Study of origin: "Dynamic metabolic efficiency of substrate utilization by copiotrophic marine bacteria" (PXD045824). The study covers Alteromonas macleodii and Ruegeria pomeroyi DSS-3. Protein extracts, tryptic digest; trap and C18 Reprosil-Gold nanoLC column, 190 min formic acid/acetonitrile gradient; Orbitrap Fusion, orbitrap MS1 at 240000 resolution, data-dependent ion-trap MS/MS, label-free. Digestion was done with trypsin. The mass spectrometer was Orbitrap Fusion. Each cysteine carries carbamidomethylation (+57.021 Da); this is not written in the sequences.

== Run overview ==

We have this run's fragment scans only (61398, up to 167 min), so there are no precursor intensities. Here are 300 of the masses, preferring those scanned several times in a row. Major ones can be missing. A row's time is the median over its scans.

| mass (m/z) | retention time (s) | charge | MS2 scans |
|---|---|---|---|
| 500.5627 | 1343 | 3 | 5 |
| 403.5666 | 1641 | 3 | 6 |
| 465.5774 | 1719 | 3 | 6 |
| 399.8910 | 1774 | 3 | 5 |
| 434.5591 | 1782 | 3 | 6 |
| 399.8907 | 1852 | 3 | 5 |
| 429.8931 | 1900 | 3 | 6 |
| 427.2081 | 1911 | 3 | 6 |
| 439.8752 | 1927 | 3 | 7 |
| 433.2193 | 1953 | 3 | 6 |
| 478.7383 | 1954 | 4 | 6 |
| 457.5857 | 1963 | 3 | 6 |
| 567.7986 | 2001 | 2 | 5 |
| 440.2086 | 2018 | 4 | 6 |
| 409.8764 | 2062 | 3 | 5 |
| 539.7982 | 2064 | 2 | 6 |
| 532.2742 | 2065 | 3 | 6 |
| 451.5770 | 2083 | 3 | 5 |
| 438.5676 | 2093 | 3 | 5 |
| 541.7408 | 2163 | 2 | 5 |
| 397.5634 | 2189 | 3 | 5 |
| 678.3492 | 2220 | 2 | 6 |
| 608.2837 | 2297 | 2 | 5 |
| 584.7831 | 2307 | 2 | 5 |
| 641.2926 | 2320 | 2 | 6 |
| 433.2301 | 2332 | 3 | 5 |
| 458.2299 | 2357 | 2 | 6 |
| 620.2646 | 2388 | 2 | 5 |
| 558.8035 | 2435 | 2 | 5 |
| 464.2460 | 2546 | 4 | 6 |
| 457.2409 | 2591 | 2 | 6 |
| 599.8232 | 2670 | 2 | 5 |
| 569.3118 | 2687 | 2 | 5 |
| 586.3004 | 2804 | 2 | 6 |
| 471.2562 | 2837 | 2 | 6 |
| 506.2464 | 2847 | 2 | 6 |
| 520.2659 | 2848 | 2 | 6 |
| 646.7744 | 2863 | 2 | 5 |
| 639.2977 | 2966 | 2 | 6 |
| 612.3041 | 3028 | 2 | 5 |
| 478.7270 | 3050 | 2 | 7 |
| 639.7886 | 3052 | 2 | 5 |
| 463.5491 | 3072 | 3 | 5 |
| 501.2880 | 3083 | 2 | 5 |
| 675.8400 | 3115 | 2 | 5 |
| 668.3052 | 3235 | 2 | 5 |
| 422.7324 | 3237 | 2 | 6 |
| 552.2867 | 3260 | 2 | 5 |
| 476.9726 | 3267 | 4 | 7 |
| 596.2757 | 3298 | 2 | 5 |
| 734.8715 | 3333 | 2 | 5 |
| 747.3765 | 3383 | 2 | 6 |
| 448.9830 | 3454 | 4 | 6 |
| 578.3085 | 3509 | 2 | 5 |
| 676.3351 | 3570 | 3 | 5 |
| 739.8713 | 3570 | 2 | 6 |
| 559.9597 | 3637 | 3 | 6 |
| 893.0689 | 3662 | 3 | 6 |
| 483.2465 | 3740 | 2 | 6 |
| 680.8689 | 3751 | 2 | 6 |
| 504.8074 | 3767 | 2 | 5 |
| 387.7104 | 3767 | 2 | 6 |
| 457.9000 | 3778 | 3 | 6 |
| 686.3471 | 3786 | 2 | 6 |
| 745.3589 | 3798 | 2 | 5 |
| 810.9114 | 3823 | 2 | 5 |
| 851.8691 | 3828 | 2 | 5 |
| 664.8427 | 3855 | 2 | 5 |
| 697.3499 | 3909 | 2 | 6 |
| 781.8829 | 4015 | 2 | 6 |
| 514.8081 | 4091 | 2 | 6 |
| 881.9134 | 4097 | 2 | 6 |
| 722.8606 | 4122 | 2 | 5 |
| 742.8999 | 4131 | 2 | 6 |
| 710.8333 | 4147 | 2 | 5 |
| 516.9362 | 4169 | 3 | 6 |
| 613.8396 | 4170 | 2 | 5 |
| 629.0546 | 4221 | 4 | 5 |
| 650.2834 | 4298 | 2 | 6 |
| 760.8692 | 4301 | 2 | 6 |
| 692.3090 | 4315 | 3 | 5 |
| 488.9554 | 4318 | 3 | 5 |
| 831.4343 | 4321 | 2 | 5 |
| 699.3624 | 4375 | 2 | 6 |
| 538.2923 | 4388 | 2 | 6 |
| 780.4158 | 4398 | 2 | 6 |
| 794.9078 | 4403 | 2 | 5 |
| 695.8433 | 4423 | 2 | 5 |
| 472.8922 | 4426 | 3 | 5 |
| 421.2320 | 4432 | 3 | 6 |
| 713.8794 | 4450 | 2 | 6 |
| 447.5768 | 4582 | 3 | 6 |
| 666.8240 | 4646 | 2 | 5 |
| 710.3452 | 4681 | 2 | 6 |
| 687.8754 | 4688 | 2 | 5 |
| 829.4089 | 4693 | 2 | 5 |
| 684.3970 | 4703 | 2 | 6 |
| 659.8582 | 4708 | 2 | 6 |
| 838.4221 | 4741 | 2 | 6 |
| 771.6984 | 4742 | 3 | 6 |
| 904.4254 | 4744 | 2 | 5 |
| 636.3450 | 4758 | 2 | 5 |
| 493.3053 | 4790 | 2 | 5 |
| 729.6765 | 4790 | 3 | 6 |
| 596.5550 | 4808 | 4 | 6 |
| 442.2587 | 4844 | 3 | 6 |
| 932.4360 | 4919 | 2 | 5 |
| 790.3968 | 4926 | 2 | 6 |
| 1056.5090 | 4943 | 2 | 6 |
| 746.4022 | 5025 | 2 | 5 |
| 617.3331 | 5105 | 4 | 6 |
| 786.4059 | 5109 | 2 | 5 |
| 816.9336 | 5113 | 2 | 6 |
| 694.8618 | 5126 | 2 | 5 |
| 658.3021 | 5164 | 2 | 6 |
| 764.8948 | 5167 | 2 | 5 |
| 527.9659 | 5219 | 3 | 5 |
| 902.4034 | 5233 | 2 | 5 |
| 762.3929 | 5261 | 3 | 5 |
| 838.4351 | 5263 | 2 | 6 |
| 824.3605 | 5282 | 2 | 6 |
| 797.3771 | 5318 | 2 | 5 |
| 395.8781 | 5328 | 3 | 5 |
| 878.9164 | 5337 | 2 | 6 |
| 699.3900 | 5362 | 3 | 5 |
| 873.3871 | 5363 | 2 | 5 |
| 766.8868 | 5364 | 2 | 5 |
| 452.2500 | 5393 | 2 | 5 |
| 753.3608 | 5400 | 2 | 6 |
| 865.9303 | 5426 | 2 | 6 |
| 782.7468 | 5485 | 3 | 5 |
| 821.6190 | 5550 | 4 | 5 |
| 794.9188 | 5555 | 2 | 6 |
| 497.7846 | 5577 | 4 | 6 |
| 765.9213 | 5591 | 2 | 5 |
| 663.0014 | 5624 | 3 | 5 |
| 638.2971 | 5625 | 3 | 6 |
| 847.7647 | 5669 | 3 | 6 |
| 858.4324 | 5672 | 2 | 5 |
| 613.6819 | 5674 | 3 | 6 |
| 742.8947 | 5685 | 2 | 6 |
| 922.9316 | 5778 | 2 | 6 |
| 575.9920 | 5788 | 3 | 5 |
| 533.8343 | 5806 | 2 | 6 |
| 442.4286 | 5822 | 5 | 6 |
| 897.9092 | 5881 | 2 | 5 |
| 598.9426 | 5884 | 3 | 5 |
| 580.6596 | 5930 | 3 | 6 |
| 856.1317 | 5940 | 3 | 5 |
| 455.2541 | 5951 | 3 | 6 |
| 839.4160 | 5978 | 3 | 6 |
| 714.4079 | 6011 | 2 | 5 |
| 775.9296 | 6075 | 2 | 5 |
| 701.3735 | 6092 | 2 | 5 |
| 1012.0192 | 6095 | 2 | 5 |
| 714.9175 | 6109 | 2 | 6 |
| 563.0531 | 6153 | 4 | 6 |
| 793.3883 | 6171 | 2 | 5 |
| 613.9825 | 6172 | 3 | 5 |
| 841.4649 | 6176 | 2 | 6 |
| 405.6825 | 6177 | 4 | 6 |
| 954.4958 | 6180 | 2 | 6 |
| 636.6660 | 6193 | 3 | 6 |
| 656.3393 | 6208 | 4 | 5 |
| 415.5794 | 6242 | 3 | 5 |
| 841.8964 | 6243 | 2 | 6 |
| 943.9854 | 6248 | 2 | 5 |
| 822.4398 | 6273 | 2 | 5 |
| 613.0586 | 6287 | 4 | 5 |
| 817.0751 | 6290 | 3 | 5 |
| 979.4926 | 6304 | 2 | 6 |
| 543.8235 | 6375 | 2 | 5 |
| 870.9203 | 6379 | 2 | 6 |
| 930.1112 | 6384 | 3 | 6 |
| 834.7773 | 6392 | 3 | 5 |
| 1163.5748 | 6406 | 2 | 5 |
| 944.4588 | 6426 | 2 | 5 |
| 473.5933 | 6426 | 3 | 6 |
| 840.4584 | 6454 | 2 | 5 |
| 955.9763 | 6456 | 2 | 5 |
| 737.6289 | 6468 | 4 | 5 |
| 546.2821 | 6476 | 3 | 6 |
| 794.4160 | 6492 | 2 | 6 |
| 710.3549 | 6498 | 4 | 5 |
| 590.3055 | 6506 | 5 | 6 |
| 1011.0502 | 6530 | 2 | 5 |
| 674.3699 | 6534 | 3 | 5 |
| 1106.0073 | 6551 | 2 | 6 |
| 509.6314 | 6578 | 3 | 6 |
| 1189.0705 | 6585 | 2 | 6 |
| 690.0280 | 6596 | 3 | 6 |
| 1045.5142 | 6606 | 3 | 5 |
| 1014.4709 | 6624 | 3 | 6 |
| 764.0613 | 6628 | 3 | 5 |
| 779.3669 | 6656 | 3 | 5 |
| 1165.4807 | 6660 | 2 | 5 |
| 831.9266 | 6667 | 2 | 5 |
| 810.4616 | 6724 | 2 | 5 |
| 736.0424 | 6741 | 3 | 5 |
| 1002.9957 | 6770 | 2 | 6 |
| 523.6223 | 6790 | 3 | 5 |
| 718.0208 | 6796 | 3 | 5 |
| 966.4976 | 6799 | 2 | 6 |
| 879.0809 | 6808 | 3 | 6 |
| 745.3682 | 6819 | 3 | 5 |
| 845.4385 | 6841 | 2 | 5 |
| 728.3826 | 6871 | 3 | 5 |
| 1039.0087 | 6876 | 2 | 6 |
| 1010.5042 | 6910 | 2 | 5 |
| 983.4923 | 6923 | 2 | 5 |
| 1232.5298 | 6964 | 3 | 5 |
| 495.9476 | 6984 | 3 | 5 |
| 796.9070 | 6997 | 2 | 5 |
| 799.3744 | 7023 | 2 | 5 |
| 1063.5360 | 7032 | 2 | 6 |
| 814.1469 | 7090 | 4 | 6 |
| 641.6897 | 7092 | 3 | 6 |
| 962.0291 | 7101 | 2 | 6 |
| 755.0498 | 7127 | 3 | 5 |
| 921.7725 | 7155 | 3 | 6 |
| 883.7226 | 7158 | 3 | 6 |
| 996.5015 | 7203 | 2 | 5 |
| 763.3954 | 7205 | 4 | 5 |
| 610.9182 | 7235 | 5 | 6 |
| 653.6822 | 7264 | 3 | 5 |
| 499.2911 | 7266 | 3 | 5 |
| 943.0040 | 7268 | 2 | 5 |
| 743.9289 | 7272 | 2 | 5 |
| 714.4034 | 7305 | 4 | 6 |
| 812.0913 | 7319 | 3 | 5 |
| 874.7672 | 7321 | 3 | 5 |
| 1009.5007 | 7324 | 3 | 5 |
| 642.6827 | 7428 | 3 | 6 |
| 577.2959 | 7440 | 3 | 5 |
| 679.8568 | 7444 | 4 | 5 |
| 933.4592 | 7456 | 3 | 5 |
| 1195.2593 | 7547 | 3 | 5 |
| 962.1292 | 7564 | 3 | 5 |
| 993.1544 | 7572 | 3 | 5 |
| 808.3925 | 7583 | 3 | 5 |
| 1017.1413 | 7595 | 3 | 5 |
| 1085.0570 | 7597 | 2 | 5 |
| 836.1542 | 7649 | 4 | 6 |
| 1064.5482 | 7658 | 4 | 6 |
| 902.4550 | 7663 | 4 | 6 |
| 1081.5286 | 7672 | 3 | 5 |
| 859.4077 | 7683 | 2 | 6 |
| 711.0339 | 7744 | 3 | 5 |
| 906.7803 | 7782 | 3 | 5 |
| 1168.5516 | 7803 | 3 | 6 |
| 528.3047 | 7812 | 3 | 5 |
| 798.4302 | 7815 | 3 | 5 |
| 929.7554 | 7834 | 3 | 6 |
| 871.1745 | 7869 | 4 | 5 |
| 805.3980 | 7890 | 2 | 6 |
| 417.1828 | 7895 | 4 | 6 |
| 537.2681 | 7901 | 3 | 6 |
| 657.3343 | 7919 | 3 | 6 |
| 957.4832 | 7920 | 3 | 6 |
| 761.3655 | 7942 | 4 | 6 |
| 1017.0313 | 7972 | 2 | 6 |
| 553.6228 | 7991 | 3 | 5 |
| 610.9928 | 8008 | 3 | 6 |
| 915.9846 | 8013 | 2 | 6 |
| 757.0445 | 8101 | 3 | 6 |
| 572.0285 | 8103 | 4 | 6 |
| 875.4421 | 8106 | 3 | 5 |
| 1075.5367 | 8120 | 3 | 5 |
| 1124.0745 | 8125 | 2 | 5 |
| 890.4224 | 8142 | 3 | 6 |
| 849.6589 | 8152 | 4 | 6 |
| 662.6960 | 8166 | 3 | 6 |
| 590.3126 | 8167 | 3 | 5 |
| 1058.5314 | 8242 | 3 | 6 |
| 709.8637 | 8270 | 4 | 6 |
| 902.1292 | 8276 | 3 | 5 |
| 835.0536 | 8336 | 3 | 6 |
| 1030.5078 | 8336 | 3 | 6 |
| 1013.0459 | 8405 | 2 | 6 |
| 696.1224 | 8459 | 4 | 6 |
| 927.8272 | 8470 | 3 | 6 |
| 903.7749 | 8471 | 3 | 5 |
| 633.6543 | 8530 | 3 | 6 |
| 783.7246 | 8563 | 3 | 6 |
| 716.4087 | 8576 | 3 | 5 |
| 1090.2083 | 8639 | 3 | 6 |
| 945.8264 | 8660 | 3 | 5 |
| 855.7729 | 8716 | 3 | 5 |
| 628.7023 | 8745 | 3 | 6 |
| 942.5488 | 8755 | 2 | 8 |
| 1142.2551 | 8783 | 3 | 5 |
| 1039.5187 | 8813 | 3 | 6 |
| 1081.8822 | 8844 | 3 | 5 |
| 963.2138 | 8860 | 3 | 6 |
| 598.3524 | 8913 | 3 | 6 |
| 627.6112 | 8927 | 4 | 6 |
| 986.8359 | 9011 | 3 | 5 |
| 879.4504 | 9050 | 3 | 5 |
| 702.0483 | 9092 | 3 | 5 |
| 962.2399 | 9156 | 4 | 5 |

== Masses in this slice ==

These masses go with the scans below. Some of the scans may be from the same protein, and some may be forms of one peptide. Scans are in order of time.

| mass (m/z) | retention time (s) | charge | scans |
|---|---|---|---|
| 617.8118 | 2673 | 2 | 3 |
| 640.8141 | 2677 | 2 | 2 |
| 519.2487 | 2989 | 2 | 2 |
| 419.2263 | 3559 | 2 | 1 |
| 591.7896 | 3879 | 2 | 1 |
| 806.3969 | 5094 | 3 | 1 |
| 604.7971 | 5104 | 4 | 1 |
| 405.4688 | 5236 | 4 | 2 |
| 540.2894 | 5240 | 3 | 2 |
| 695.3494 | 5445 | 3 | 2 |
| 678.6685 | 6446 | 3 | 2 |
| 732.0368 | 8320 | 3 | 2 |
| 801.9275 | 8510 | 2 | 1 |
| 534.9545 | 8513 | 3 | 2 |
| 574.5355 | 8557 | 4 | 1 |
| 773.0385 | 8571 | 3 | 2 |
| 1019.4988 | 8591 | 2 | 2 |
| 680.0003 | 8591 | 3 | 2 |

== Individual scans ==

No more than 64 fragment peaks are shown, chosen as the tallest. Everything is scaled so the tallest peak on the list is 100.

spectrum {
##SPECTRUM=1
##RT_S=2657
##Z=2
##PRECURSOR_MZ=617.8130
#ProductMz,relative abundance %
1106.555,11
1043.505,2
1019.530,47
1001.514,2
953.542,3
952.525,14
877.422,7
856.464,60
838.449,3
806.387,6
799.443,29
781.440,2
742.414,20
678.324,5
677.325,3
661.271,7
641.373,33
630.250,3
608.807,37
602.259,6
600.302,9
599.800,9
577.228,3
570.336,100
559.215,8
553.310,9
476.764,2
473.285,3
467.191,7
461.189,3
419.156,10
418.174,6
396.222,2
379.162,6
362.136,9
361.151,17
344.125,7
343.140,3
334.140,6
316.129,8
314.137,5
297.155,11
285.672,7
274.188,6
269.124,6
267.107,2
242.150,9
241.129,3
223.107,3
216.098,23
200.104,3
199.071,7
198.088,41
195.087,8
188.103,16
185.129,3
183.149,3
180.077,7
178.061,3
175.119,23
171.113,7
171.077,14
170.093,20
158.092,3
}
Proposed peptide: QSYGGTAPAQVR
Probability correct: 99%
Protein: Argininosuccinate lyase (argH, Q5LXC0)
Labelled peaks: 158.092 (y1-NH3) | 175.119 (y1) | 188.103 (a2) | 198.088 (b2-H2O) | 199.071 (b2-NH3) | 200.104 (AQ internal) | 216.098 (b2) | 274.188 (y2) | 297.155 (PAQ internal) | 361.151 (b3-H2O) | 362.136 (b3-NH3) | 379.162 (b3) | 396.222 (PAQV internal) | 418.174 (b4-H2O) | 419.156 (b4-NH3) | 473.285 (y4) | 553.310 (y5-NH3) | 570.336 (y5) | 577.228 (b6-NH3) | 608.807 (precursor-H2O++) | 641.373 (y6) | 742.414 (y7) | 781.440 (y8-H2O) | 799.443 (y8) | 838.449 (y9-H2O) | 856.464 (y9) | 1001.514 (y10-H2O) | 1019.530 (y10) | 1106.555 (y11)

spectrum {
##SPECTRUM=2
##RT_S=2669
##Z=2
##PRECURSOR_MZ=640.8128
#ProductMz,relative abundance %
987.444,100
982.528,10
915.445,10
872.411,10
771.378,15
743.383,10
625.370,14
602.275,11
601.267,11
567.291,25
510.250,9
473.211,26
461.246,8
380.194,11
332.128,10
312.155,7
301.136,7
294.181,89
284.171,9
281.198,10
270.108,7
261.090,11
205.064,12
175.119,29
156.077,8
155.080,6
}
Proposed peptide: SRNDQVATDFK
Probability correct: 99%
Protein: Argininosuccinate lyase (argH, Q5LXC0)
Labelled peaks: 294.181 (y2) | 301.136 (b5++) | 473.211 (b4) | 510.250 (y4) | 601.267 (b5) | 771.378 (b7) | 872.411 (b8) | 987.444 (b9)

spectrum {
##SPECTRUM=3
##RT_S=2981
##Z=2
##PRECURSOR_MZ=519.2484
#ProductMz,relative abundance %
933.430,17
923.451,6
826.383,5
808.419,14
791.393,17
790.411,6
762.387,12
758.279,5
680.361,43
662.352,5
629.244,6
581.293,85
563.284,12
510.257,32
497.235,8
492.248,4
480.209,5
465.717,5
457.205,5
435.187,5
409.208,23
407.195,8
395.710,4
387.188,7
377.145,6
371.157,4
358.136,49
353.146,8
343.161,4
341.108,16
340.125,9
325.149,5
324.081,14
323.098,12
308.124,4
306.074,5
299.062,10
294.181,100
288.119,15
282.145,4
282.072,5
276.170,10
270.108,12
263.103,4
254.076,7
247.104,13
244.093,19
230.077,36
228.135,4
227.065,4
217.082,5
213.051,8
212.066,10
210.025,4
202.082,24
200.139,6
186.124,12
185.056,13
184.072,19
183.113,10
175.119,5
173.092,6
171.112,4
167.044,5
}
Relative to scan 2, this peptide measures about 243.13 Da lighter. The peaks in common include that scan's y2 and y4. Moved by the same mass: that scan's b4 to 230.077 (b2 here), b5 to 358.136 (b3 here).
Proposed peptide: NDQVATDFK
Probability correct: 99%
Protein: Argininosuccinate lyase (argH, Q5LXC0)
Labelled peaks: 171.112 (VA internal) | 173.092 (AT internal) | 200.139 (QV-CO internal) | 202.082 (a2) | 212.066 (b2-H2O) | 213.051 (b2-NH3) | 217.082 (TD internal) | 228.135 (QV internal) | 230.077 (b2) | 244.093 (DQ internal) | 263.103 (DF internal) | 270.108 (ATD-H2O internal) | 276.170 (y2-H2O) | 282.145 (y5-H2O++) | 288.119 (ATD internal) | 294.181 (y2) | 340.125 (b3-H2O) | 341.108 (b3-NH3) | 343.161 (DQV internal) | 358.136 (b3) | 387.188 (VATD internal) | 395.710 (y7-H2O++) | 409.208 (y3) | 435.187 (ATDF internal) | 457.205 (b4) | 492.248 (y4-H2O) | 510.257 (y4) | 563.284 (y5-H2O) | 581.293 (y5) | 662.352 (y6-H2O) | 680.361 (y6) | 790.411 (y7-H2O) | 791.393 (y7-NH3) | 808.419 (y7) | 923.451 (y8)

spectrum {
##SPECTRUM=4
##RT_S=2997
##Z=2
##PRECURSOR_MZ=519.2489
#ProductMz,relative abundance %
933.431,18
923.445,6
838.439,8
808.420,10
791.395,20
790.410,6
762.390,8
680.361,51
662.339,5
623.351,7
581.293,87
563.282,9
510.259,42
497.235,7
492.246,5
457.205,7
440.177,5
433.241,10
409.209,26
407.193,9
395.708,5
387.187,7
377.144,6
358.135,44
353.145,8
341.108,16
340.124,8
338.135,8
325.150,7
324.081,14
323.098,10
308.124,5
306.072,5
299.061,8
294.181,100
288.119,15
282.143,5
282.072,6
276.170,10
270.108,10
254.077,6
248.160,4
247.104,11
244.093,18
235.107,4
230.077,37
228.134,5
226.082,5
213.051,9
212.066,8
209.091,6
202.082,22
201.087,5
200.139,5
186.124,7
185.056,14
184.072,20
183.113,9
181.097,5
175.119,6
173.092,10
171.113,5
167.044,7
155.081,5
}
Same precursor as scan 3 and at about the same time. Shared peaks include that scan's b4, y2, y3, y4, y5, y6, y7 and y8.
Proposed peptide: NDQVATDFK
Probability correct: 99%
Protein: Argininosuccinate lyase (argH, Q5LXC0)
Labelled peaks: 155.081 (AT-H2O internal) | 171.113 (VA internal) | 173.092 (AT internal) | 200.139 (QV-CO internal) | 202.082 (a2) | 212.066 (b2-H2O) | 213.051 (b2-NH3) | 228.134 (QV internal) | 230.077 (b2) | 244.093 (DQ internal) | 270.108 (ATD-H2O internal) | 276.170 (y2-H2O) | 282.143 (y5-H2O++) | 288.119 (ATD internal) | 294.181 (y2) | 340.124 (b3-H2O) | 341.108 (b3-NH3) | 358.135 (b3) | 387.187 (VATD internal) | 395.708 (y7-H2O++) | 409.209 (y3) | 440.177 (b4-NH3) | 457.205 (b4) | 492.246 (y4-H2O) | 510.259 (y4) | 563.282 (y5-H2O) | 581.293 (y5) | 680.361 (y6) | 790.410 (y7-H2O) | 791.395 (y7-NH3) | 808.420 (y7) | 923.445 (y8)

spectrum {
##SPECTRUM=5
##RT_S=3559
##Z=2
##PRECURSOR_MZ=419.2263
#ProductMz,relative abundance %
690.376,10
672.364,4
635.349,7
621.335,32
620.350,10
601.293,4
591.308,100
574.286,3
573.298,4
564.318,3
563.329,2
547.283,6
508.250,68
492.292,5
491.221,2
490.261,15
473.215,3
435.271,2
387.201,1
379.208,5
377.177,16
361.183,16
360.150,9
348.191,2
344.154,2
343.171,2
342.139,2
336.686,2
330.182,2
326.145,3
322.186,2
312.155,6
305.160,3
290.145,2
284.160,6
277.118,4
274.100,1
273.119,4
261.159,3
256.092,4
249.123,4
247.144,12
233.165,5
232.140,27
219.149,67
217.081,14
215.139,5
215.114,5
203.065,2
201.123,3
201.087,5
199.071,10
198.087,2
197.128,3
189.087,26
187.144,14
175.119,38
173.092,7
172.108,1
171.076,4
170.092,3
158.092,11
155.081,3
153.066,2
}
Proposed peptide: FVTLSDR
Probability correct: 99%
Protein: Argininosuccinate lyase (argH, Q5LXC0)
Labelled peaks: 158.092 (y1-NH3) | 175.119 (y1) | 187.144 (TL-CO internal) | 197.128 (TL-H2O internal) | 201.123 (VT internal) | 203.065 (SD internal) | 215.139 (TL internal) | 219.149 (a2) | 247.144 (b2) | 273.119 (y2-NH3) | 290.145 (y2) | 330.182 (b3-H2O) | 336.686 (y6-H2O++) | 348.191 (b3) | 360.150 (y3-NH3) | 377.177 (y3) | 490.261 (y4) | 573.298 (y5-H2O) | 574.286 (y5-NH3) | 591.308 (y5) | 672.364 (y6-H2O) | 690.376 (y6)

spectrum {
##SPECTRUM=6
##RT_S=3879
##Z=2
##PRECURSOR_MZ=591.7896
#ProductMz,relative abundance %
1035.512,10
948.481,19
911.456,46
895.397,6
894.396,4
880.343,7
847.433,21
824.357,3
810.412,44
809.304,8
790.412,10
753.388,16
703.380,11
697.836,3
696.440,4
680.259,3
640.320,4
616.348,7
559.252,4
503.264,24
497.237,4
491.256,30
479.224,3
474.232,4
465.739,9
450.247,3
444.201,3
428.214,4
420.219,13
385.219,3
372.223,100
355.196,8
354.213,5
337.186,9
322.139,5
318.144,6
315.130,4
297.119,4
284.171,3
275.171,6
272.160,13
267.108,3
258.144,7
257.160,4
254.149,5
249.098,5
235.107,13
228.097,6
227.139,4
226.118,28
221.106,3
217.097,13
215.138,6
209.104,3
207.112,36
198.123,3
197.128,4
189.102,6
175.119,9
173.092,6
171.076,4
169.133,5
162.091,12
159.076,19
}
Proposed peptide: FSTGSSIMPQK
Probability correct: 90%
Protein: Argininosuccinate lyase (argH, Q5LXC0)
Labelled peaks: 159.076 (TG internal) | 198.123 (PQ-CO internal) | 207.112 (a2) | 217.097 (b2-H2O) | 226.118 (PQ internal) | 235.107 (b2) | 257.160 (y2-H2O) | 258.144 (y2-NH3) | 275.171 (y2) | 318.144 (b3-H2O) | 354.213 (y3-H2O) | 355.196 (y3-NH3) | 372.223 (y3) | 465.739 (y9-H2O++) | 503.264 (y4) | 616.348 (y5) | 703.380 (y6) | 790.412 (y7) | 847.433 (y8) | 948.481 (y9) | 1035.512 (y10)

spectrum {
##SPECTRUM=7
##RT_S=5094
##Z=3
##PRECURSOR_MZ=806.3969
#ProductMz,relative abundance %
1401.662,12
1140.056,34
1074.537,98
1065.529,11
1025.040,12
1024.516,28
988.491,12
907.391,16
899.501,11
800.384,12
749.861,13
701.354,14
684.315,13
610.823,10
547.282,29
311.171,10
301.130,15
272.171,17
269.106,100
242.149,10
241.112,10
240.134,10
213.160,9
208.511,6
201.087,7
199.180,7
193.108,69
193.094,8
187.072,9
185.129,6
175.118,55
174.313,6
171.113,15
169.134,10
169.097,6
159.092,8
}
Proposed peptide: HMTAAALGFDRPTANSLDAVSDR picked at isotope +1
Probability correct: 90%
Protein: Argininosuccinate lyase (argH, Q5LXC0)
Labelled peaks: 171.113 (LG internal) | 175.118 (y1) | 185.129 (AL internal) | 187.072 (DA internal) | 241.112 (a2) | 242.149 (ALG internal) | 269.106 (b2) | 547.282 (y5) | 701.354 (y13++) | 749.861 (y14-H2O++) | 800.384 (precursor-NH3+++) | 988.491 (y19++) | 1065.529 (y21-H2O++) | 1074.537 (y21++) | 1140.056 (y22++)

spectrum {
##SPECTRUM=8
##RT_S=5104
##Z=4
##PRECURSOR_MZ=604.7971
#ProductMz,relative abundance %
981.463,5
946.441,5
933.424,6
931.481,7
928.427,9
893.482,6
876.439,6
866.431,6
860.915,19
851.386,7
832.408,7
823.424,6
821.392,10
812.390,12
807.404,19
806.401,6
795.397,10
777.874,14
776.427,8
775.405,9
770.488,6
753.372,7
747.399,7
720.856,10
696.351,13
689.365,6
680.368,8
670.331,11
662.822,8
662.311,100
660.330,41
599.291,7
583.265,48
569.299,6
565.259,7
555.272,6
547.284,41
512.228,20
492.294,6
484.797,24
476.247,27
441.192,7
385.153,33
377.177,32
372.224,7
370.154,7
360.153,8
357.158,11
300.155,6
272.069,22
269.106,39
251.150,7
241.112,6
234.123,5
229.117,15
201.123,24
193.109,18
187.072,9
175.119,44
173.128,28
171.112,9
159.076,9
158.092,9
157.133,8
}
Proposed peptide: HMTAAALGFDRPTANSLDAVSDR
Probability correct: 99%
Protein: Argininosuccinate lyase (argH, Q5LXC0)
Labelled peaks: 158.092 (y1-NH3) | 159.076 (DA-CO internal) | 171.112 (LG internal) | 173.128 (SL-CO internal) | 175.119 (y1) | 187.072 (DA internal) | 201.123 (SL internal) | 229.117 (LD internal) | 241.112 (a2) | 269.106 (b2) | 300.155 (LDA internal) | 360.153 (y3-NH3) | 370.154 (b3) | 377.177 (y3) | 441.192 (b4) | 476.247 (y4) | 512.228 (b5) | 547.284 (y5) | 555.272 (y15+++) | 565.259 (b6-H2O) | 583.265 (b6) | 662.311 (y6) | 696.351 (b7) | 720.856 (b14++) | 753.372 (b8) | 777.874 (b15++) | 812.390 (b16-H2O++) | 821.392 (b16++) | 832.408 (y15++) | 860.915 (y16++)
Probable second peptide in the scan: GHALGYAYDADSTVFAR, 3+, precursor 605.29. Ions: 492.294 (y4) | 599.291 (b6) | 670.331 (b7) | 680.368 (y6) | 795.397 (y7) | 866.431 (y8) | 981.463 (y9)

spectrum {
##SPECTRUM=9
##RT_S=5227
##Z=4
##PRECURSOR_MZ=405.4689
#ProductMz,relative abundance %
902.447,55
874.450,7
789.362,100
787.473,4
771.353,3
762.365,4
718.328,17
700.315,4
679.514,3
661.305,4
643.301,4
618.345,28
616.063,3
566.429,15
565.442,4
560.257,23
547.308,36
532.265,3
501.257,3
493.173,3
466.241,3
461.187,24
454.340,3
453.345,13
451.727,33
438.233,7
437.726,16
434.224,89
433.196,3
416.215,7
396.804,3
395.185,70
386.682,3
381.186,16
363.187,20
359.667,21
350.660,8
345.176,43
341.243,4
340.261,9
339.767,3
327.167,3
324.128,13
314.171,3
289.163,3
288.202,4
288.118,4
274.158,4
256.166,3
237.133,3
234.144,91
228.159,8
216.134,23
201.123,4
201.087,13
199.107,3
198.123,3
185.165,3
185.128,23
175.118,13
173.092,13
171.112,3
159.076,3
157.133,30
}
Proposed peptide: DAHHVTGALVALAESK
Probability correct: 99%
Protein: Argininosuccinate lyase (argH, Q5LXC0)
Labelled peaks: 157.133 (AL-CO internal) | 159.076 (a2) | 171.112 (VA internal) | 173.092 (y3-H2O++) | 185.128 (AL internal) | 201.087 (AE internal) | 201.123 (VT internal) | 216.134 (y2-H2O) | 234.144 (y2) | 237.133 (HV internal) | 256.166 (ALA internal) | 274.158 (y5++) | 288.118 (AES internal) | 314.171 (LAE internal) | 324.128 (b3) | 345.176 (y3-H2O) | 350.660 (b7-H2O++) | 359.667 (b7++) | 363.187 (y3) | 395.185 (b8++) | 416.215 (y4-H2O) | 433.196 (a4) | 434.224 (y4) | 451.727 (b9++) | 461.187 (b4) | 501.257 (b10++) | 532.265 (a5) | 547.308 (y5) | 560.257 (b5) | 618.345 (y6) | 661.305 (b6) | 700.315 (b7-H2O) | 718.328 (b7) | 771.353 (b8-H2O) | 789.362 (b8) | 874.450 (a9) | 902.447 (b9)

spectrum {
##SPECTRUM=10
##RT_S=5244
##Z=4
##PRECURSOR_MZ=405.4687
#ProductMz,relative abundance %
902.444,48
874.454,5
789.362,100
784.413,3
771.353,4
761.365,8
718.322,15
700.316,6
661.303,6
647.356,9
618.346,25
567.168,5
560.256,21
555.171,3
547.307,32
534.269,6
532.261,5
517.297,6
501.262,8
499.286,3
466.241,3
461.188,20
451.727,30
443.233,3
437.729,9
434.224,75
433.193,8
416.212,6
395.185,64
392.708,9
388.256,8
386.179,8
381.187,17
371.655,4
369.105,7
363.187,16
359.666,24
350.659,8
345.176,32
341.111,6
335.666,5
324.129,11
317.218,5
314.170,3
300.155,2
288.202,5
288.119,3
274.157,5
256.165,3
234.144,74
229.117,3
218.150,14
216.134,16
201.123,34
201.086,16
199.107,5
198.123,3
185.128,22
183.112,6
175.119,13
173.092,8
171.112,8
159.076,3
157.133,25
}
Same precursor as scan 9 and at about the same time. Shared peaks include scan 9's b9++, b10++, y2, y3, y4, y5, y5++ and y6.
Proposed peptide: DAHHVTGALVALAESK
Probability correct: 99%
Protein: Argininosuccinate lyase (argH, Q5LXC0)
Labelled peaks: 157.133 (AL-CO internal) | 159.076 (a2) | 171.112 (VA internal) | 173.092 (y3-H2O++) | 183.112 (VT-H2O internal) | 185.128 (AL internal) | 201.086 (AE internal) | 201.123 (VT internal) | 216.134 (y2-H2O) | 234.144 (y2) | 256.165 (ALA internal) | 274.157 (y5++) | 288.119 (AES internal) | 314.170 (LAE internal) | 324.129 (b3) | 345.176 (y3-H2O) | 350.659 (b7-H2O++) | 359.666 (b7++) | 363.187 (y3) | 386.179 (b8-H2O++) | 395.185 (b8++) | 416.212 (y4-H2O) | 433.193 (a4) | 434.224 (y4) | 451.727 (b9++) | 461.188 (b4) | 501.262 (b10++) | 532.261 (a5) | 547.307 (y5) | 560.256 (b5) | 618.346 (y6) | 661.303 (b6) | 700.316 (b7-H2O) | 718.322 (b7) | 761.365 (a8) | 771.353 (b8-H2O) | 789.362 (b8) | 874.454 (a9) | 902.444 (b9)

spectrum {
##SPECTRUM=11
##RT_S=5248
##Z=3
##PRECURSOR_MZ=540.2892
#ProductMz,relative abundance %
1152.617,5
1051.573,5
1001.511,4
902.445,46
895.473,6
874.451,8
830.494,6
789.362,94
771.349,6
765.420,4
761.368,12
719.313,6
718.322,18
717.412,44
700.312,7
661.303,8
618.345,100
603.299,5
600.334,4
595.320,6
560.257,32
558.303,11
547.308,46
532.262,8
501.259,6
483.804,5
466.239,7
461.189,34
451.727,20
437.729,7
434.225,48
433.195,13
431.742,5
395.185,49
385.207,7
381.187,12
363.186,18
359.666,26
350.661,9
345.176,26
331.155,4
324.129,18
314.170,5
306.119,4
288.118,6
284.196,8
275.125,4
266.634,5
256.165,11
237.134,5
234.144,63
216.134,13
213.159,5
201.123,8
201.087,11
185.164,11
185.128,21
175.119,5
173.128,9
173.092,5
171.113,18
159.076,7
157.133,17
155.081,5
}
Same neutral mass as scan 10, in a different charge state and at about the same time. Recurring here: scan 10's b9, b9++, b10++, y2, y3, y4, y5 and y6.
Proposed peptide: DAHHVTGALVALAESK
Probability correct: 99%
Protein: Argininosuccinate lyase (argH, Q5LXC0)
Labelled peaks: 157.133 (AL-CO internal) | 159.076 (a2) | 171.113 (VA internal) | 173.092 (y3-H2O++) | 173.128 (VT-CO internal) | 185.128 (AL internal) | 185.164 (LV-CO internal) | 201.087 (AE internal) | 201.123 (VT internal) | 213.159 (LV internal) | 216.134 (y2-H2O) | 234.144 (y2) | 237.134 (HV internal) | 256.165 (ALA internal) | 275.125 (HH internal) | 284.196 (ALV internal) | 288.118 (AES internal) | 306.119 (b3-H2O) | 314.170 (LAE internal) | 324.129 (b3) | 331.155 (b6++) | 345.176 (y3-H2O) | 350.661 (b7-H2O++) | 359.666 (b7++) | 363.186 (y3) | 385.207 (ALAE internal) | 395.185 (b8++) | 433.195 (a4) | 434.225 (y4) | 451.727 (b9++) | 461.189 (b4) | 501.259 (b10++) | 532.262 (a5) | 547.308 (y5) | 560.257 (b5) | 600.334 (y6-H2O) | 618.345 (y6) | 661.303 (b6) | 700.312 (b7-H2O) | 717.412 (y7) | 718.322 (b7) | 761.368 (a8) | 771.349 (b8-H2O) | 789.362 (b8) | 830.494 (y8) | 874.451 (a9) | 902.445 (b9) | 1001.511 (b10)

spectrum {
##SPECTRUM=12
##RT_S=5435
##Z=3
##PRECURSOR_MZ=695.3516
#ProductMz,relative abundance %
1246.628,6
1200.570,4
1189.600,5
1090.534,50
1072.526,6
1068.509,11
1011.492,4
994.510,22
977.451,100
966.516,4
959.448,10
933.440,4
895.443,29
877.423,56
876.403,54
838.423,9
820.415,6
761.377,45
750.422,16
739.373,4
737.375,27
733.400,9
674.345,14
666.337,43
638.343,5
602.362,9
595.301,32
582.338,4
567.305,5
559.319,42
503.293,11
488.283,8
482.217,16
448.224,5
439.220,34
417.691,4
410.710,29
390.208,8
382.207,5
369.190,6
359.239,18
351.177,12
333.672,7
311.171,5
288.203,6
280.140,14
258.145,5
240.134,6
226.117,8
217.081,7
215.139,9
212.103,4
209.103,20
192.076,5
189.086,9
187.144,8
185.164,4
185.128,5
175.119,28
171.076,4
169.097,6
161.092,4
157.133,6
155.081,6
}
Proposed peptide: AHAAMLAATGVITDSDAEAIR
Probability correct: 99%
Protein: Argininosuccinate lyase (argH, Q5LXC0)
Labelled peaks: 157.133 (LA-CO internal) | 175.119 (y1) | 185.128 (LA internal) | 187.144 (IT-CO internal) | 209.103 (b2) | 215.139 (IT internal) | 217.081 (TD internal) | 240.134 (TGV-H2O internal) | 258.145 (TGV internal) | 280.140 (b3) | 288.203 (y2) | 333.672 (b7++) | 351.177 (b4) | 359.239 (y3) | 369.190 (b8++) | 410.710 (b9-H2O++) | 439.220 (b10-H2O++) | 448.224 (b10++) | 482.217 (b5) | 488.283 (y4) | 559.319 (y5) | 567.305 (a6) | 595.301 (b6) | 638.343 (a7) | 666.337 (b7) | 674.345 (y6) | 737.375 (b8) | 761.377 (y7) | 820.415 (b9-H2O) | 838.423 (b9) | 876.403 (y8) | 895.443 (b10) | 959.448 (y9-H2O) | 966.516 (a11) | 977.451 (y9) | 994.510 (b11) | 1072.526 (y10-H2O) | 1090.534 (y10) | 1189.600 (y11) | 1246.628 (y12)
Probable second peptide in the scan: TSMGDYMVIASGR, 2+, precursor 694.32. Ions: 189.086 (b2) | 390.208 (y4) | 503.293 (y5) | 602.362 (y6) | 733.400 (y7) | 1011.492 (y9) | 1068.509 (y10)

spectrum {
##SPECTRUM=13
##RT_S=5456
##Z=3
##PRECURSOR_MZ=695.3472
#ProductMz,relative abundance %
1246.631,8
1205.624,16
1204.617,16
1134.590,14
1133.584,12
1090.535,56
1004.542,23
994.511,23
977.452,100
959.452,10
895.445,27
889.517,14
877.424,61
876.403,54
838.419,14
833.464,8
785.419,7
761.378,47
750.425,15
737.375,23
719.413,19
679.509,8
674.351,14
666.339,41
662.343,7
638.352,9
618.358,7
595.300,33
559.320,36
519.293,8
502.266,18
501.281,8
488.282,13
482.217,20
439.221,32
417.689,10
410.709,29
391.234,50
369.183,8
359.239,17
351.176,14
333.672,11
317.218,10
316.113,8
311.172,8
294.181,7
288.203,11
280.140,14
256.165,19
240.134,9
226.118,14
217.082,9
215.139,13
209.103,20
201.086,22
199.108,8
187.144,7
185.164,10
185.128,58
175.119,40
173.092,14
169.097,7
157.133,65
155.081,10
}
Same precursor as scan 12 and at about the same time. Recurring here: that scan's y4, y5, y6, y7, y8, y9, y10 and y12.
Proposed peptide: AHAAMLAATGVITDSDAEAIR
Probability correct: 90%
Protein: Argininosuccinate lyase (argH, Q5LXC0)
Labelled peaks: 155.081 (AT-H2O internal) | 157.133 (LA-CO internal) | 173.092 (AT internal) | 175.119 (y1) | 185.128 (LA internal) | 187.144 (IT-CO internal) | 201.086 (AE internal) | 209.103 (b2) | 215.139 (IT internal) | 217.082 (TD internal) | 256.165 (LAA internal) | 280.140 (b3) | 288.203 (y2) | 316.113 (DAE internal) | 333.672 (b7++) | 351.176 (b4) | 359.239 (y3) | 410.709 (b9-H2O++) | 439.221 (b10-H2O++) | 482.217 (b5) | 488.282 (y4) | 559.320 (y5) | 595.300 (b6) | 662.343 (b14++) | 666.339 (b7) | 674.351 (y6) | 737.375 (b8) | 761.378 (y7) | 838.419 (b9) | 876.403 (y8) | 895.445 (b10) | 977.452 (y9) | 994.511 (b11) | 1090.535 (y10) | 1246.631 (y12)

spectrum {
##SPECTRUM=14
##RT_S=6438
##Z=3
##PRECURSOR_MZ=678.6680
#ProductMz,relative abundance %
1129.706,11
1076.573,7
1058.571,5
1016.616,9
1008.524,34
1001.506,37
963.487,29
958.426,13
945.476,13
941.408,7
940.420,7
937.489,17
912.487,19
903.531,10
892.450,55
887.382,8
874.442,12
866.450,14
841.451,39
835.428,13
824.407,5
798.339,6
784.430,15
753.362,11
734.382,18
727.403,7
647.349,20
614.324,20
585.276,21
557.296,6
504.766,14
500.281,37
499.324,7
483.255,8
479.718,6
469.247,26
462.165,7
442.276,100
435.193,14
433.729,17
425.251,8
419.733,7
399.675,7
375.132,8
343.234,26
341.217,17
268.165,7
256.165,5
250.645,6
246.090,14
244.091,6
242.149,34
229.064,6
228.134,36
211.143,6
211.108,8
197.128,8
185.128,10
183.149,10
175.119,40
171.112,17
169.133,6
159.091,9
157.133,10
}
Proposed peptide: MNESPLGSAALAGTSFPIDR
Probability correct: 99%
Protein: Argininosuccinate lyase (argH, Q5LXC0)
Labelled peaks: 175.119 (y1) | 229.064 (b2-NH3) | 242.149 (LAG internal) | 246.090 (b2) | 250.645 (y4++) | 256.165 (AAL internal) | 268.165 (PLG internal) | 375.132 (b3) | 462.165 (b4) | 483.255 (y4-NH3) | 500.281 (y4) | 647.349 (y5) | 734.382 (y6) | 798.339 (b8-H2O) | 835.428 (y7) | 874.442 (y8-H2O) | 892.450 (y8) | 940.420 (b10-H2O) | 941.408 (b10-NH3) | 945.476 (y9-H2O) | 958.426 (b10) | 963.487 (y9) | 1076.573 (y10)

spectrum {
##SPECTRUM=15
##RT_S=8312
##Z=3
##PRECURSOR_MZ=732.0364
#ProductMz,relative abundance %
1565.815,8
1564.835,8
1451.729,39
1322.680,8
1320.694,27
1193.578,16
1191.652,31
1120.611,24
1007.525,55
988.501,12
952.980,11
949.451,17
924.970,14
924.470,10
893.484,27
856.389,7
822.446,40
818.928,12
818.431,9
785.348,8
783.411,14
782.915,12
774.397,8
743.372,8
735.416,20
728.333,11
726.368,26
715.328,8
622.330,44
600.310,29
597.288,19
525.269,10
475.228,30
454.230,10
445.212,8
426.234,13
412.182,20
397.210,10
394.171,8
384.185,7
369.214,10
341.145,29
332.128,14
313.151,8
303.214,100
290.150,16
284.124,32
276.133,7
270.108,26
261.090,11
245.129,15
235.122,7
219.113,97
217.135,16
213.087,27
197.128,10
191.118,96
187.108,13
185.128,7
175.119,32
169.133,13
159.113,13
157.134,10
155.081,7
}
Proposed peptide: FAAGPDAIMEAINASIGFDKR
Probability correct: 99%
Protein: Argininosuccinate lyase (argH, Q5LXC0)
Labelled peaks: 155.081 (GP internal) | 157.134 (AI-CO internal) | 175.119 (y1) | 185.128 (AI internal) | 191.118 (a2) | 213.087 (PD internal) | 219.113 (b2) | 261.090 (ME internal) | 270.108 (GPD internal) | 284.124 (PDA internal) | 290.150 (b3) | 303.214 (y2) | 332.128 (MEA internal) | 341.145 (AGPD internal) | 397.210 (PDAI internal) | 445.212 (AIME internal) | 622.330 (y5) | 726.368 (y13++) | 735.416 (y6) | 743.372 (b8) | 774.397 (y14-NH3++) | 782.915 (y14++) | 783.411 (y14++ isotope) | 818.431 (y15++) | 818.928 (y15++ isotope) | 822.446 (y7) | 893.484 (y8) | 924.470 (y17++) | 924.970 (y17++ isotope) | 952.980 (y18++) | 988.501 (y19++) | 1007.525 (y9) | 1120.611 (y10) | 1191.652 (y11) | 1320.694 (y12) | 1451.729 (y13)

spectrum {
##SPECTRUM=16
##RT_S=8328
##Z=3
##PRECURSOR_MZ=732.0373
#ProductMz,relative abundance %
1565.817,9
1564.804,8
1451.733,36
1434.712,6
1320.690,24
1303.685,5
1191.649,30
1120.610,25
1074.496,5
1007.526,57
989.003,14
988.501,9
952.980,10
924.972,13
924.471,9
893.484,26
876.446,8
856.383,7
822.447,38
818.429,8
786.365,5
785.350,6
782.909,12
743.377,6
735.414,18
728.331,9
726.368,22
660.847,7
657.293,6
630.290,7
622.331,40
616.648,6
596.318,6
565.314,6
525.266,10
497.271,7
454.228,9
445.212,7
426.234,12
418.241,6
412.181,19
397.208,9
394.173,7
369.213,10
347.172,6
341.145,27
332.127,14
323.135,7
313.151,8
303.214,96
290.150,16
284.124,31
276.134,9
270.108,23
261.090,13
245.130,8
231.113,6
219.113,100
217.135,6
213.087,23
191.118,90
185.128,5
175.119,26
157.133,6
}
Same precursor as scan 15 and at about the same time. Recurring here: scan 15's y12, y13, y13++, y14++, y15++, y17++, y18++ and y19++.
Proposed peptide: FAAGPDAIMEAINASIGFDKR
Probability correct: 99%
Protein: Argininosuccinate lyase (argH, Q5LXC0)
Labelled peaks: 157.133 (AI-CO internal) | 175.119 (y1) | 185.128 (AI internal) | 191.118 (a2) | 213.087 (PD internal) | 217.135 (IM-CO internal) | 219.113 (b2) | 245.130 (IM internal) | 261.090 (ME internal) | 270.108 (GPD internal) | 284.124 (PDA internal) | 290.150 (b3) | 303.214 (y2) | 332.127 (MEA internal) | 341.145 (AGPD internal) | 347.172 (b4) | 397.208 (PDAI internal) | 418.241 (y3) | 445.212 (AIME internal) | 565.314 (y4) | 622.331 (y5) | 630.290 (b7) | 657.293 (PDAIME internal) | 660.847 (y12++) | 726.368 (y13++) | 735.414 (y6) | 743.377 (b8) | 782.909 (y14++) | 818.429 (y15++) | 822.447 (y7) | 893.484 (y8) | 924.471 (y17++) | 924.972 (y17++ isotope) | 952.980 (y18++) | 988.501 (y19++) | 989.003 (y19++ isotope) | 1007.526 (y9) | 1074.496 (b11) | 1120.610 (y10) | 1191.649 (y11) | 1320.690 (y12) | 1434.712 (y13-NH3) | 1451.733 (y13) | 1564.804 (y14) | 1565.817 (y14 isotope)

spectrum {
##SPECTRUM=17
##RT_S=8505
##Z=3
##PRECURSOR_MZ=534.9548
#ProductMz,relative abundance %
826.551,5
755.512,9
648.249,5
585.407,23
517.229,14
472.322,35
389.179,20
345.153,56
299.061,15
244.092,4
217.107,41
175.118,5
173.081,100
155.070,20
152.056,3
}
Proposed peptide: DQFDAAEAGLLALLR
Probability correct: 90%
Protein: Argininosuccinate lyase (argH, Q5LXC0)
Labelled peaks: 175.118 (y1) | 244.092 (b2) | 472.322 (y4) | 585.407 (y5) | 755.512 (y7) | 826.551 (y8)

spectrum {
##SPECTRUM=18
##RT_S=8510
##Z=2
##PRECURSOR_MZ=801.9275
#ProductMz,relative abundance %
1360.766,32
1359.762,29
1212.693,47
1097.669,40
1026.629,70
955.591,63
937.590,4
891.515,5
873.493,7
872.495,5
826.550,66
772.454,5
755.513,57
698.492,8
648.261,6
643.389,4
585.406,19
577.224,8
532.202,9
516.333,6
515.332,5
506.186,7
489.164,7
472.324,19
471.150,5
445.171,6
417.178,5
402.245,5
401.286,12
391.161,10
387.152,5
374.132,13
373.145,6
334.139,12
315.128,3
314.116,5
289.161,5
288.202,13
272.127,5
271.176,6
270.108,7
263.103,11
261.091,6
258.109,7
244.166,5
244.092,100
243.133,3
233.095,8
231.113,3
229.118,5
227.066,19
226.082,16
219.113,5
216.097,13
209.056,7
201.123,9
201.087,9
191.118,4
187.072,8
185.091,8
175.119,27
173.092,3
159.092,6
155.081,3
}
Same neutral mass as scan 17, in a different charge state and at about the same time. Recurring here: that scan's b2, y1, y4, y5, y7 and y8.
Proposed peptide: DQFDAAEAGLLALLR
Probability correct: 99%
Protein: Argininosuccinate lyase (argH, Q5LXC0)
Labelled peaks: 173.092 (AE-CO internal) | 175.119 (y1) | 187.072 (DA internal) | 201.087 (AE internal) | 216.097 (a2) | 226.082 (b2-H2O) | 227.066 (b2-NH3) | 244.092 (b2) | 258.109 (DAA internal) | 263.103 (FD internal) | 271.176 (y2-NH3) | 288.202 (y2) | 334.139 (FDA internal) | 374.132 (b3-NH3) | 387.152 (DAAE internal) | 391.161 (b3) | 401.286 (y3) | 472.324 (y4) | 489.164 (b4-NH3) | 506.186 (b4) | 577.224 (b5) | 585.406 (y5) | 648.261 (b6) | 698.492 (y6) | 755.513 (y7) | 826.550 (y8) | 937.590 (y9-H2O) | 955.591 (y9) | 1026.629 (y10) | 1097.669 (y11) | 1212.693 (y12) | 1359.762 (y13) | 1360.766 (y13 isotope)

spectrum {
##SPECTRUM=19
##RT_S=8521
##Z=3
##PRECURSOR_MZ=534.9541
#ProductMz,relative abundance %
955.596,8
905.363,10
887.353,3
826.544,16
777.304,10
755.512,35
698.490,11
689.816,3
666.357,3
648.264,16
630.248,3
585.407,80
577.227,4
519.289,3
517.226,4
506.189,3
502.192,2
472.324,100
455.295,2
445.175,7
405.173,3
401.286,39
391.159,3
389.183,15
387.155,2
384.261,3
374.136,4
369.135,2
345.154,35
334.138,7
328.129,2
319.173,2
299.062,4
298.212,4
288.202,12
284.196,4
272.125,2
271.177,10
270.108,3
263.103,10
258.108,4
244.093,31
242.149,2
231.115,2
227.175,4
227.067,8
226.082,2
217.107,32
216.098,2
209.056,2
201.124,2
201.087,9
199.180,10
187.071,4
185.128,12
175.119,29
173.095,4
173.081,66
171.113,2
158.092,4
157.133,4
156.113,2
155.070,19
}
Same neutral mass as scan 18, in a different charge state and at about the same time. Shared peaks include that scan's y2, y3, y4, y5, y6, y7, y8 and y9.
Proposed peptide: DQFDAAEAGLLALLR
Probability correct: 99%
Protein: Argininosuccinate lyase (argH, Q5LXC0)
Labelled peaks: 157.133 (LA-CO internal) | 158.092 (y1-NH3) | 171.113 (GL internal) | 175.119 (y1) | 185.128 (LA internal) | 187.071 (DA internal) | 199.180 (LL-CO internal) | 201.087 (AE internal) | 216.098 (a2) | 226.082 (b2-H2O) | 227.067 (b2-NH3) | 227.175 (LL internal) | 242.149 (AGL internal) | 244.093 (b2) | 258.108 (DAA internal) | 263.103 (FD internal) | 271.177 (y2-NH3) | 272.125 (AAE internal) | 284.196 (GLL internal) | 288.202 (y2) | 298.212 (LLA internal) | 334.138 (FDA internal) | 374.136 (b3-NH3) | 384.261 (y3-NH3) | 391.159 (b3) | 401.286 (y3) | 405.173 (FDAA internal) | 455.295 (y4-NH3) | 472.324 (y4) | 506.189 (b4) | 577.227 (b5) | 585.407 (y5) | 630.248 (b6-H2O) | 648.264 (b6) | 698.490 (y6) | 755.512 (y7) | 777.304 (b7) | 826.544 (y8) | 887.353 (b9-H2O) | 905.363 (b9) | 955.596 (y9)

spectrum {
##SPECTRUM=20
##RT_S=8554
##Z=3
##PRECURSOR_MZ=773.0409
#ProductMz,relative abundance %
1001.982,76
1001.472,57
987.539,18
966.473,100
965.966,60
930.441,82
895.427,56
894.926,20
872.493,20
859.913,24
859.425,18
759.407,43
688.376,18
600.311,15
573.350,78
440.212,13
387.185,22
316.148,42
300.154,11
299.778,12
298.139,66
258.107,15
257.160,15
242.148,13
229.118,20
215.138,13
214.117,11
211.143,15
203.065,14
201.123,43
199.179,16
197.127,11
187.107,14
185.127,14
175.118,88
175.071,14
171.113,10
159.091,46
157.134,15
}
Proposed peptide: DSLAAAAGSGFSTATDLADWLVR, carrying a sodium ion in place of a proton (+21.982 Da) at an undetermined site
Probability correct: 90%
Protein: Argininosuccinate lyase (argH, Q5LXC0)
Labelled peaks: 157.134 (LA-CO internal) | 159.091 (W immonium) | 175.071 (a2) | 175.118 (y1) | 185.127 (LA internal) | 201.123 (SL internal) | 203.065 (b2) | 214.117 (AAA internal) | 257.160 (y2-NH3) | 298.139 (b3-H2O) | 300.154 (LAD internal) | 316.148 (b3) | 387.185 (b4) | 440.212 (b5-H2O) | 573.350 (y4) | 688.376 (y5) | 759.407 (y6) | 872.493 (y7) | 894.926 (y17++) | 930.441 (y18++) | 965.966 (y19++) | 966.473 (y19++ isotope) | 1001.472 (y20++) | 1001.982 (y20++ isotope)

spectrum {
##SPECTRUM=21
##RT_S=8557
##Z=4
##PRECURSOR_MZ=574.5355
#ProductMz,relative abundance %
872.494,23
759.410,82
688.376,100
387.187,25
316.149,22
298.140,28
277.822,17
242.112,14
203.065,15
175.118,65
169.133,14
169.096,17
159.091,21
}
Against scan 20, this peptide measures about 21.99 Da lighter. Shared peaks include that scan's b2, b3, b4, y1, y5, y6 and y7.
Proposed peptide: DSLAAAAGSGFSTATDLADWLVR
Probability correct: 90%
Protein: Argininosuccinate lyase (argH, Q5LXC0)
Labelled peaks: 159.091 (W immonium) | 175.118 (y1) | 203.065 (b2) | 298.140 (b3-H2O) | 316.149 (b3) | 387.187 (b4) | 688.376 (y5) | 759.410 (y6) | 872.494 (y7)

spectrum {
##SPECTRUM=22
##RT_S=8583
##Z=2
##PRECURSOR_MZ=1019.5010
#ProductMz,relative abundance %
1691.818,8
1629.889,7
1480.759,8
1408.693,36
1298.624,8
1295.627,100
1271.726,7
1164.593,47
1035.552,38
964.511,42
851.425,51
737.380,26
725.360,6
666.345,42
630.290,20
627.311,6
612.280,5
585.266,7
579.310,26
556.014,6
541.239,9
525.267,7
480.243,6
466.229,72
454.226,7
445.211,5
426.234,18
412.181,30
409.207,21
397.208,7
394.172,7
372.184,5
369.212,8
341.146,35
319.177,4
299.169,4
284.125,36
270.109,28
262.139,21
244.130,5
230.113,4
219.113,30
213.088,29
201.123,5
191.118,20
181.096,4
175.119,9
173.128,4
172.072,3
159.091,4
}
Against scan 15, the neutral mass is about 156.10 Da lighter. Recurring here: that scan's b2. Shifted by that mass: scan 15's y5 to 466.229 (y4 here), y6 to 579.310 (y5 here), y7 to 666.345 (y6 here), y8 to 737.380 (y7 here), y9 to 851.425 (y8 here).
Proposed peptide: FAAGPDAIMEAINASIGFDK
Probability correct: 99%
Protein: Argininosuccinate lyase (argH, Q5LXC0)
Labelled peaks: 173.128 (SI-CO internal) | 191.118 (a2) | 201.123 (SI internal) | 213.088 (PD internal) | 219.113 (b2) | 244.130 (y2-H2O) | 262.139 (y2) | 270.109 (GPD internal) | 284.125 (PDA internal) | 299.169 (AIN internal) | 341.146 (AGPD internal) | 397.208 (PDAI internal) | 409.207 (y3) | 445.211 (AIME internal) | 466.229 (y4) | 541.239 (b6-H2O) | 579.310 (y5) | 612.280 (b7-H2O) | 630.290 (b7) | 666.345 (y6) | 725.360 (b8-H2O) | 737.380 (y7) | 851.425 (y8) | 964.511 (y9) | 1035.552 (y10) | 1164.593 (y11) | 1295.627 (y12) | 1408.693 (y13) | 1691.818 (y16)

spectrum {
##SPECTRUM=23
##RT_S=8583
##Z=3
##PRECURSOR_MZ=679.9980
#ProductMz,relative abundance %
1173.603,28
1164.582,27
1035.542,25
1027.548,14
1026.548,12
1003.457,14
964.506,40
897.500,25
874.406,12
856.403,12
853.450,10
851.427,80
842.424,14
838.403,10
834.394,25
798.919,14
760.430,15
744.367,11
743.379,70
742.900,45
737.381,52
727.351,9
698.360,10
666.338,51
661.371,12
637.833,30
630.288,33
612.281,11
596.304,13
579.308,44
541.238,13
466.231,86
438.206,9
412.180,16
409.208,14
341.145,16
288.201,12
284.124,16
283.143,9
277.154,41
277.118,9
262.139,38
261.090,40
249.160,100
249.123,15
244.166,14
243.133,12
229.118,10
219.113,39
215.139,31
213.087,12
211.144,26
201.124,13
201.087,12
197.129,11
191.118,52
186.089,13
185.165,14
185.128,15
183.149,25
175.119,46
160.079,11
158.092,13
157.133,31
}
Same neutral mass as scan 22, in a different charge state and at about the same time. Shared peaks include that scan's y4, y5, y6, y7, y8, y9, y10 and y11.
Proposed peptide: FAAGPDAIMEAINASIGFDK
Probability correct: 90%
Protein: Argininosuccinate lyase (argH, Q5LXC0)
Labelled peaks: 157.133 (AI-CO internal) | 158.092 (NA-CO internal) | 185.128 (AI internal) | 186.089 (NA internal) | 191.118 (a2) | 201.087 (EA internal) | 201.124 (SI internal) | 213.087 (PD internal) | 219.113 (b2) | 261.090 (ME internal) | 262.139 (y2) | 284.124 (PDA internal) | 341.145 (AGPD internal) | 409.208 (y3) | 466.231 (y4) | 541.238 (b6-H2O) | 579.308 (y5) | 612.281 (b7-H2O) | 630.288 (b7) | 666.338 (y6) | 737.381 (y7) | 743.379 (b8) | 834.394 (y8-NH3) | 851.427 (y8) | 856.403 (b9-H2O) | 874.406 (b9) | 964.506 (y9) | 1003.457 (b10) | 1035.542 (y10) | 1164.582 (y11)

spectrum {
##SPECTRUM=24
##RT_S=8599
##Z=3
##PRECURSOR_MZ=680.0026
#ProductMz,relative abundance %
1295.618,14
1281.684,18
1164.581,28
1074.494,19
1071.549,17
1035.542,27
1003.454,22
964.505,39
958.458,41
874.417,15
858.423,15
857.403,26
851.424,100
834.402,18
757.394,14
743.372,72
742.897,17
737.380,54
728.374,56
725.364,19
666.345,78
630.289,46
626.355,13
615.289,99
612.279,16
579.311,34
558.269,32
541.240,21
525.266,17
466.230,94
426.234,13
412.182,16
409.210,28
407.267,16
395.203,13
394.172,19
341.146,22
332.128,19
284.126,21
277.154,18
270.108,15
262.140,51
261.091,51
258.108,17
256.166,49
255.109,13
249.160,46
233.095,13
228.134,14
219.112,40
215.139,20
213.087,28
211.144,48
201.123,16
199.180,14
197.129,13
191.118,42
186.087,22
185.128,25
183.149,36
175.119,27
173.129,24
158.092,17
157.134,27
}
The same neutral mass as scan 22, at another charge and at about the same time. Recurring here: that scan's y5, y6, y7, y8, y9, y10, y11 and y12.
Proposed peptide: FAAGPDAIMEAINASIGFDK
Probability correct: 99%
Protein: Argininosuccinate lyase (argH, Q5LXC0)
Labelled peaks: 157.134 (AI-CO internal) | 158.092 (NA-CO internal) | 173.129 (SI-CO internal) | 185.128 (AI internal) | 186.087 (NA internal) | 191.118 (a2) | 201.123 (SI internal) | 213.087 (PD internal) | 219.112 (b2) | 228.134 (IN internal) | 233.095 (ME-CO internal) | 261.091 (ME internal) | 262.140 (y2) | 270.108 (GPD internal) | 284.126 (PDA internal) | 332.128 (MEA internal) | 341.146 (AGPD internal) | 409.210 (y3) | 466.230 (y4) | 541.240 (b6-H2O) | 579.311 (y5) | 612.279 (b7-H2O) | 630.289 (b7) | 666.345 (y6) | 725.364 (b8-H2O) | 737.380 (y7) | 743.372 (b8) | 834.402 (y8-NH3) | 851.424 (y8) | 874.417 (b9) | 964.505 (y9) | 1003.454 (b10) | 1035.542 (y10) | 1074.494 (b11) | 1164.581 (y11) | 1295.618 (y12)
Probable second peptide in the scan: AALLADAMPLLTELGYYGR, 3+, precursor 680.03. Ions: 175.119 (y1) | 256.166 (b3) | 395.203 (y3) | 558.269 (y4) | 615.289 (y5) | 728.374 (y6) | 757.394 (b8) | 958.458 (y8) | 1071.549 (y9) | 1281.684 (y11)

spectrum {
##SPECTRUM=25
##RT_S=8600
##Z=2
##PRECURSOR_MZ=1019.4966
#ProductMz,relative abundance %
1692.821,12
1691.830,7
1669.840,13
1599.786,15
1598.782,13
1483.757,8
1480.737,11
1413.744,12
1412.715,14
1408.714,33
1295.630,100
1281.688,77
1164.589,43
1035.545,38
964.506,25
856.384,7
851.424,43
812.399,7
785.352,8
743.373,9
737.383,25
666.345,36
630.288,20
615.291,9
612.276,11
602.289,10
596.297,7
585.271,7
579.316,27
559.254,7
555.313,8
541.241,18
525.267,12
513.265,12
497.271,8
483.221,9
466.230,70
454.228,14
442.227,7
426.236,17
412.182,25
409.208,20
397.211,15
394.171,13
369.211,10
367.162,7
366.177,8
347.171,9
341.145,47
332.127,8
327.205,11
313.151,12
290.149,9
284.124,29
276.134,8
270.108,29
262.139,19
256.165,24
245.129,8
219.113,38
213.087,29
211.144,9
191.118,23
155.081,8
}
Same neutral mass as scan 23, in a different charge state and at about the same time. The peaks in common include scan 23's y4, y5, y6, y7, y8, y9, y10 and y11.
Proposed peptide: FAAGPDAIMEAINASIGFDK
Probability correct: 99%
Protein: Argininosuccinate lyase (argH, Q5LXC0)
Labelled peaks: 155.081 (GP internal) | 191.118 (a2) | 213.087 (PD internal) | 219.113 (b2) | 245.129 (IM internal) | 262.139 (y2) | 270.108 (GPD internal) | 284.124 (PDA internal) | 290.149 (b3) | 332.127 (MEA internal) | 341.145 (AGPD internal) | 347.171 (b4) | 397.211 (PDAI internal) | 409.208 (y3) | 466.230 (y4) | 541.241 (b6-H2O) | 559.254 (b6) | 579.316 (y5) | 602.289 (a7) | 612.276 (b7-H2O) | 630.288 (b7) | 666.345 (y6) | 737.383 (y7) | 743.373 (b8) | 851.424 (y8) | 964.506 (y9) | 1035.545 (y10) | 1164.589 (y11) | 1295.630 (y12) | 1408.714 (y13) | 1691.830 (y16) | 1692.821 (y16 isotope)
Probable second peptide in the scan: AALLADAMPLLTELGYYGR, 2+, precursor 1019.54. Ions: 256.165 (b3) | 555.313 (b6) | 615.291 (y5) | 1281.688 (y11) | 1412.715 (y12) | 1483.757 (y13) | 1598.782 (y14)

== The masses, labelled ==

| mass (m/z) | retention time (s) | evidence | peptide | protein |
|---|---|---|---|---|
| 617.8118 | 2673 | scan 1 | QSYGGTAPAQVR | argH |
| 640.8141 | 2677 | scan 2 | SRNDQVATDFK | argH |
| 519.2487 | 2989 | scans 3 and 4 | NDQVATDFK | argH |
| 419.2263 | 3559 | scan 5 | FVTLSDR | argH |
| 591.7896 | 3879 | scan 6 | FSTGSSIMPQK | argH |
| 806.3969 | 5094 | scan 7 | HMTAAALGFDRPTANSLDAVSDR picked at isotope +1 | argH |
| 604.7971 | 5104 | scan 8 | HMTAAALGFDRPTANSLDAVSDR | argH |
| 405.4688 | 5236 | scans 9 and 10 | DAHHVTGALVALAESK | argH |
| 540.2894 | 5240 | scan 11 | DAHHVTGALVALAESK | argH |
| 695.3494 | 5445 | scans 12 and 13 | AHAAMLAATGVITDSDAEAIR | argH |
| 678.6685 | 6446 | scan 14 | MNESPLGSAALAGTSFPIDR | argH |
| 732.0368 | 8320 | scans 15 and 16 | FAAGPDAIMEAINASIGFDKR | argH |
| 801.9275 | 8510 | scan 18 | DQFDAAEAGLLALLR | argH |
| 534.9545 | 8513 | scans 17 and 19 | DQFDAAEAGLLALLR | argH |
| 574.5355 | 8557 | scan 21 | DSLAAAAGSGFSTATDLADWLVR | argH |
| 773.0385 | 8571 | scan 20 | DSLAAAAGSGFSTATDLADWLVR with a sodium ion in place of a proton (+21.982 Da); the site is not settled | argH |
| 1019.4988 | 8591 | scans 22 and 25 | FAAGPDAIMEAINASIGFDK | argH |
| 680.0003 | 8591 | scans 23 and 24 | FAAGPDAIMEAINASIGFDK | argH |

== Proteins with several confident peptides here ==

- Scans 1, 2, 3, 4, 5, 6, 7, 8, 9, 10, 11, 12, 13, 14, 15, 16, 17, 18, 19, 20, 21, 22, 23, 24 and 25: 13 peptides of Argininosuccinate lyase (argH, Q5LXC0). These scans cover residues 14-34, 45-65, 113-123, 128-142, 195-237, 271-288, 359-381, 389-404 and 441-452 of its 463 residues.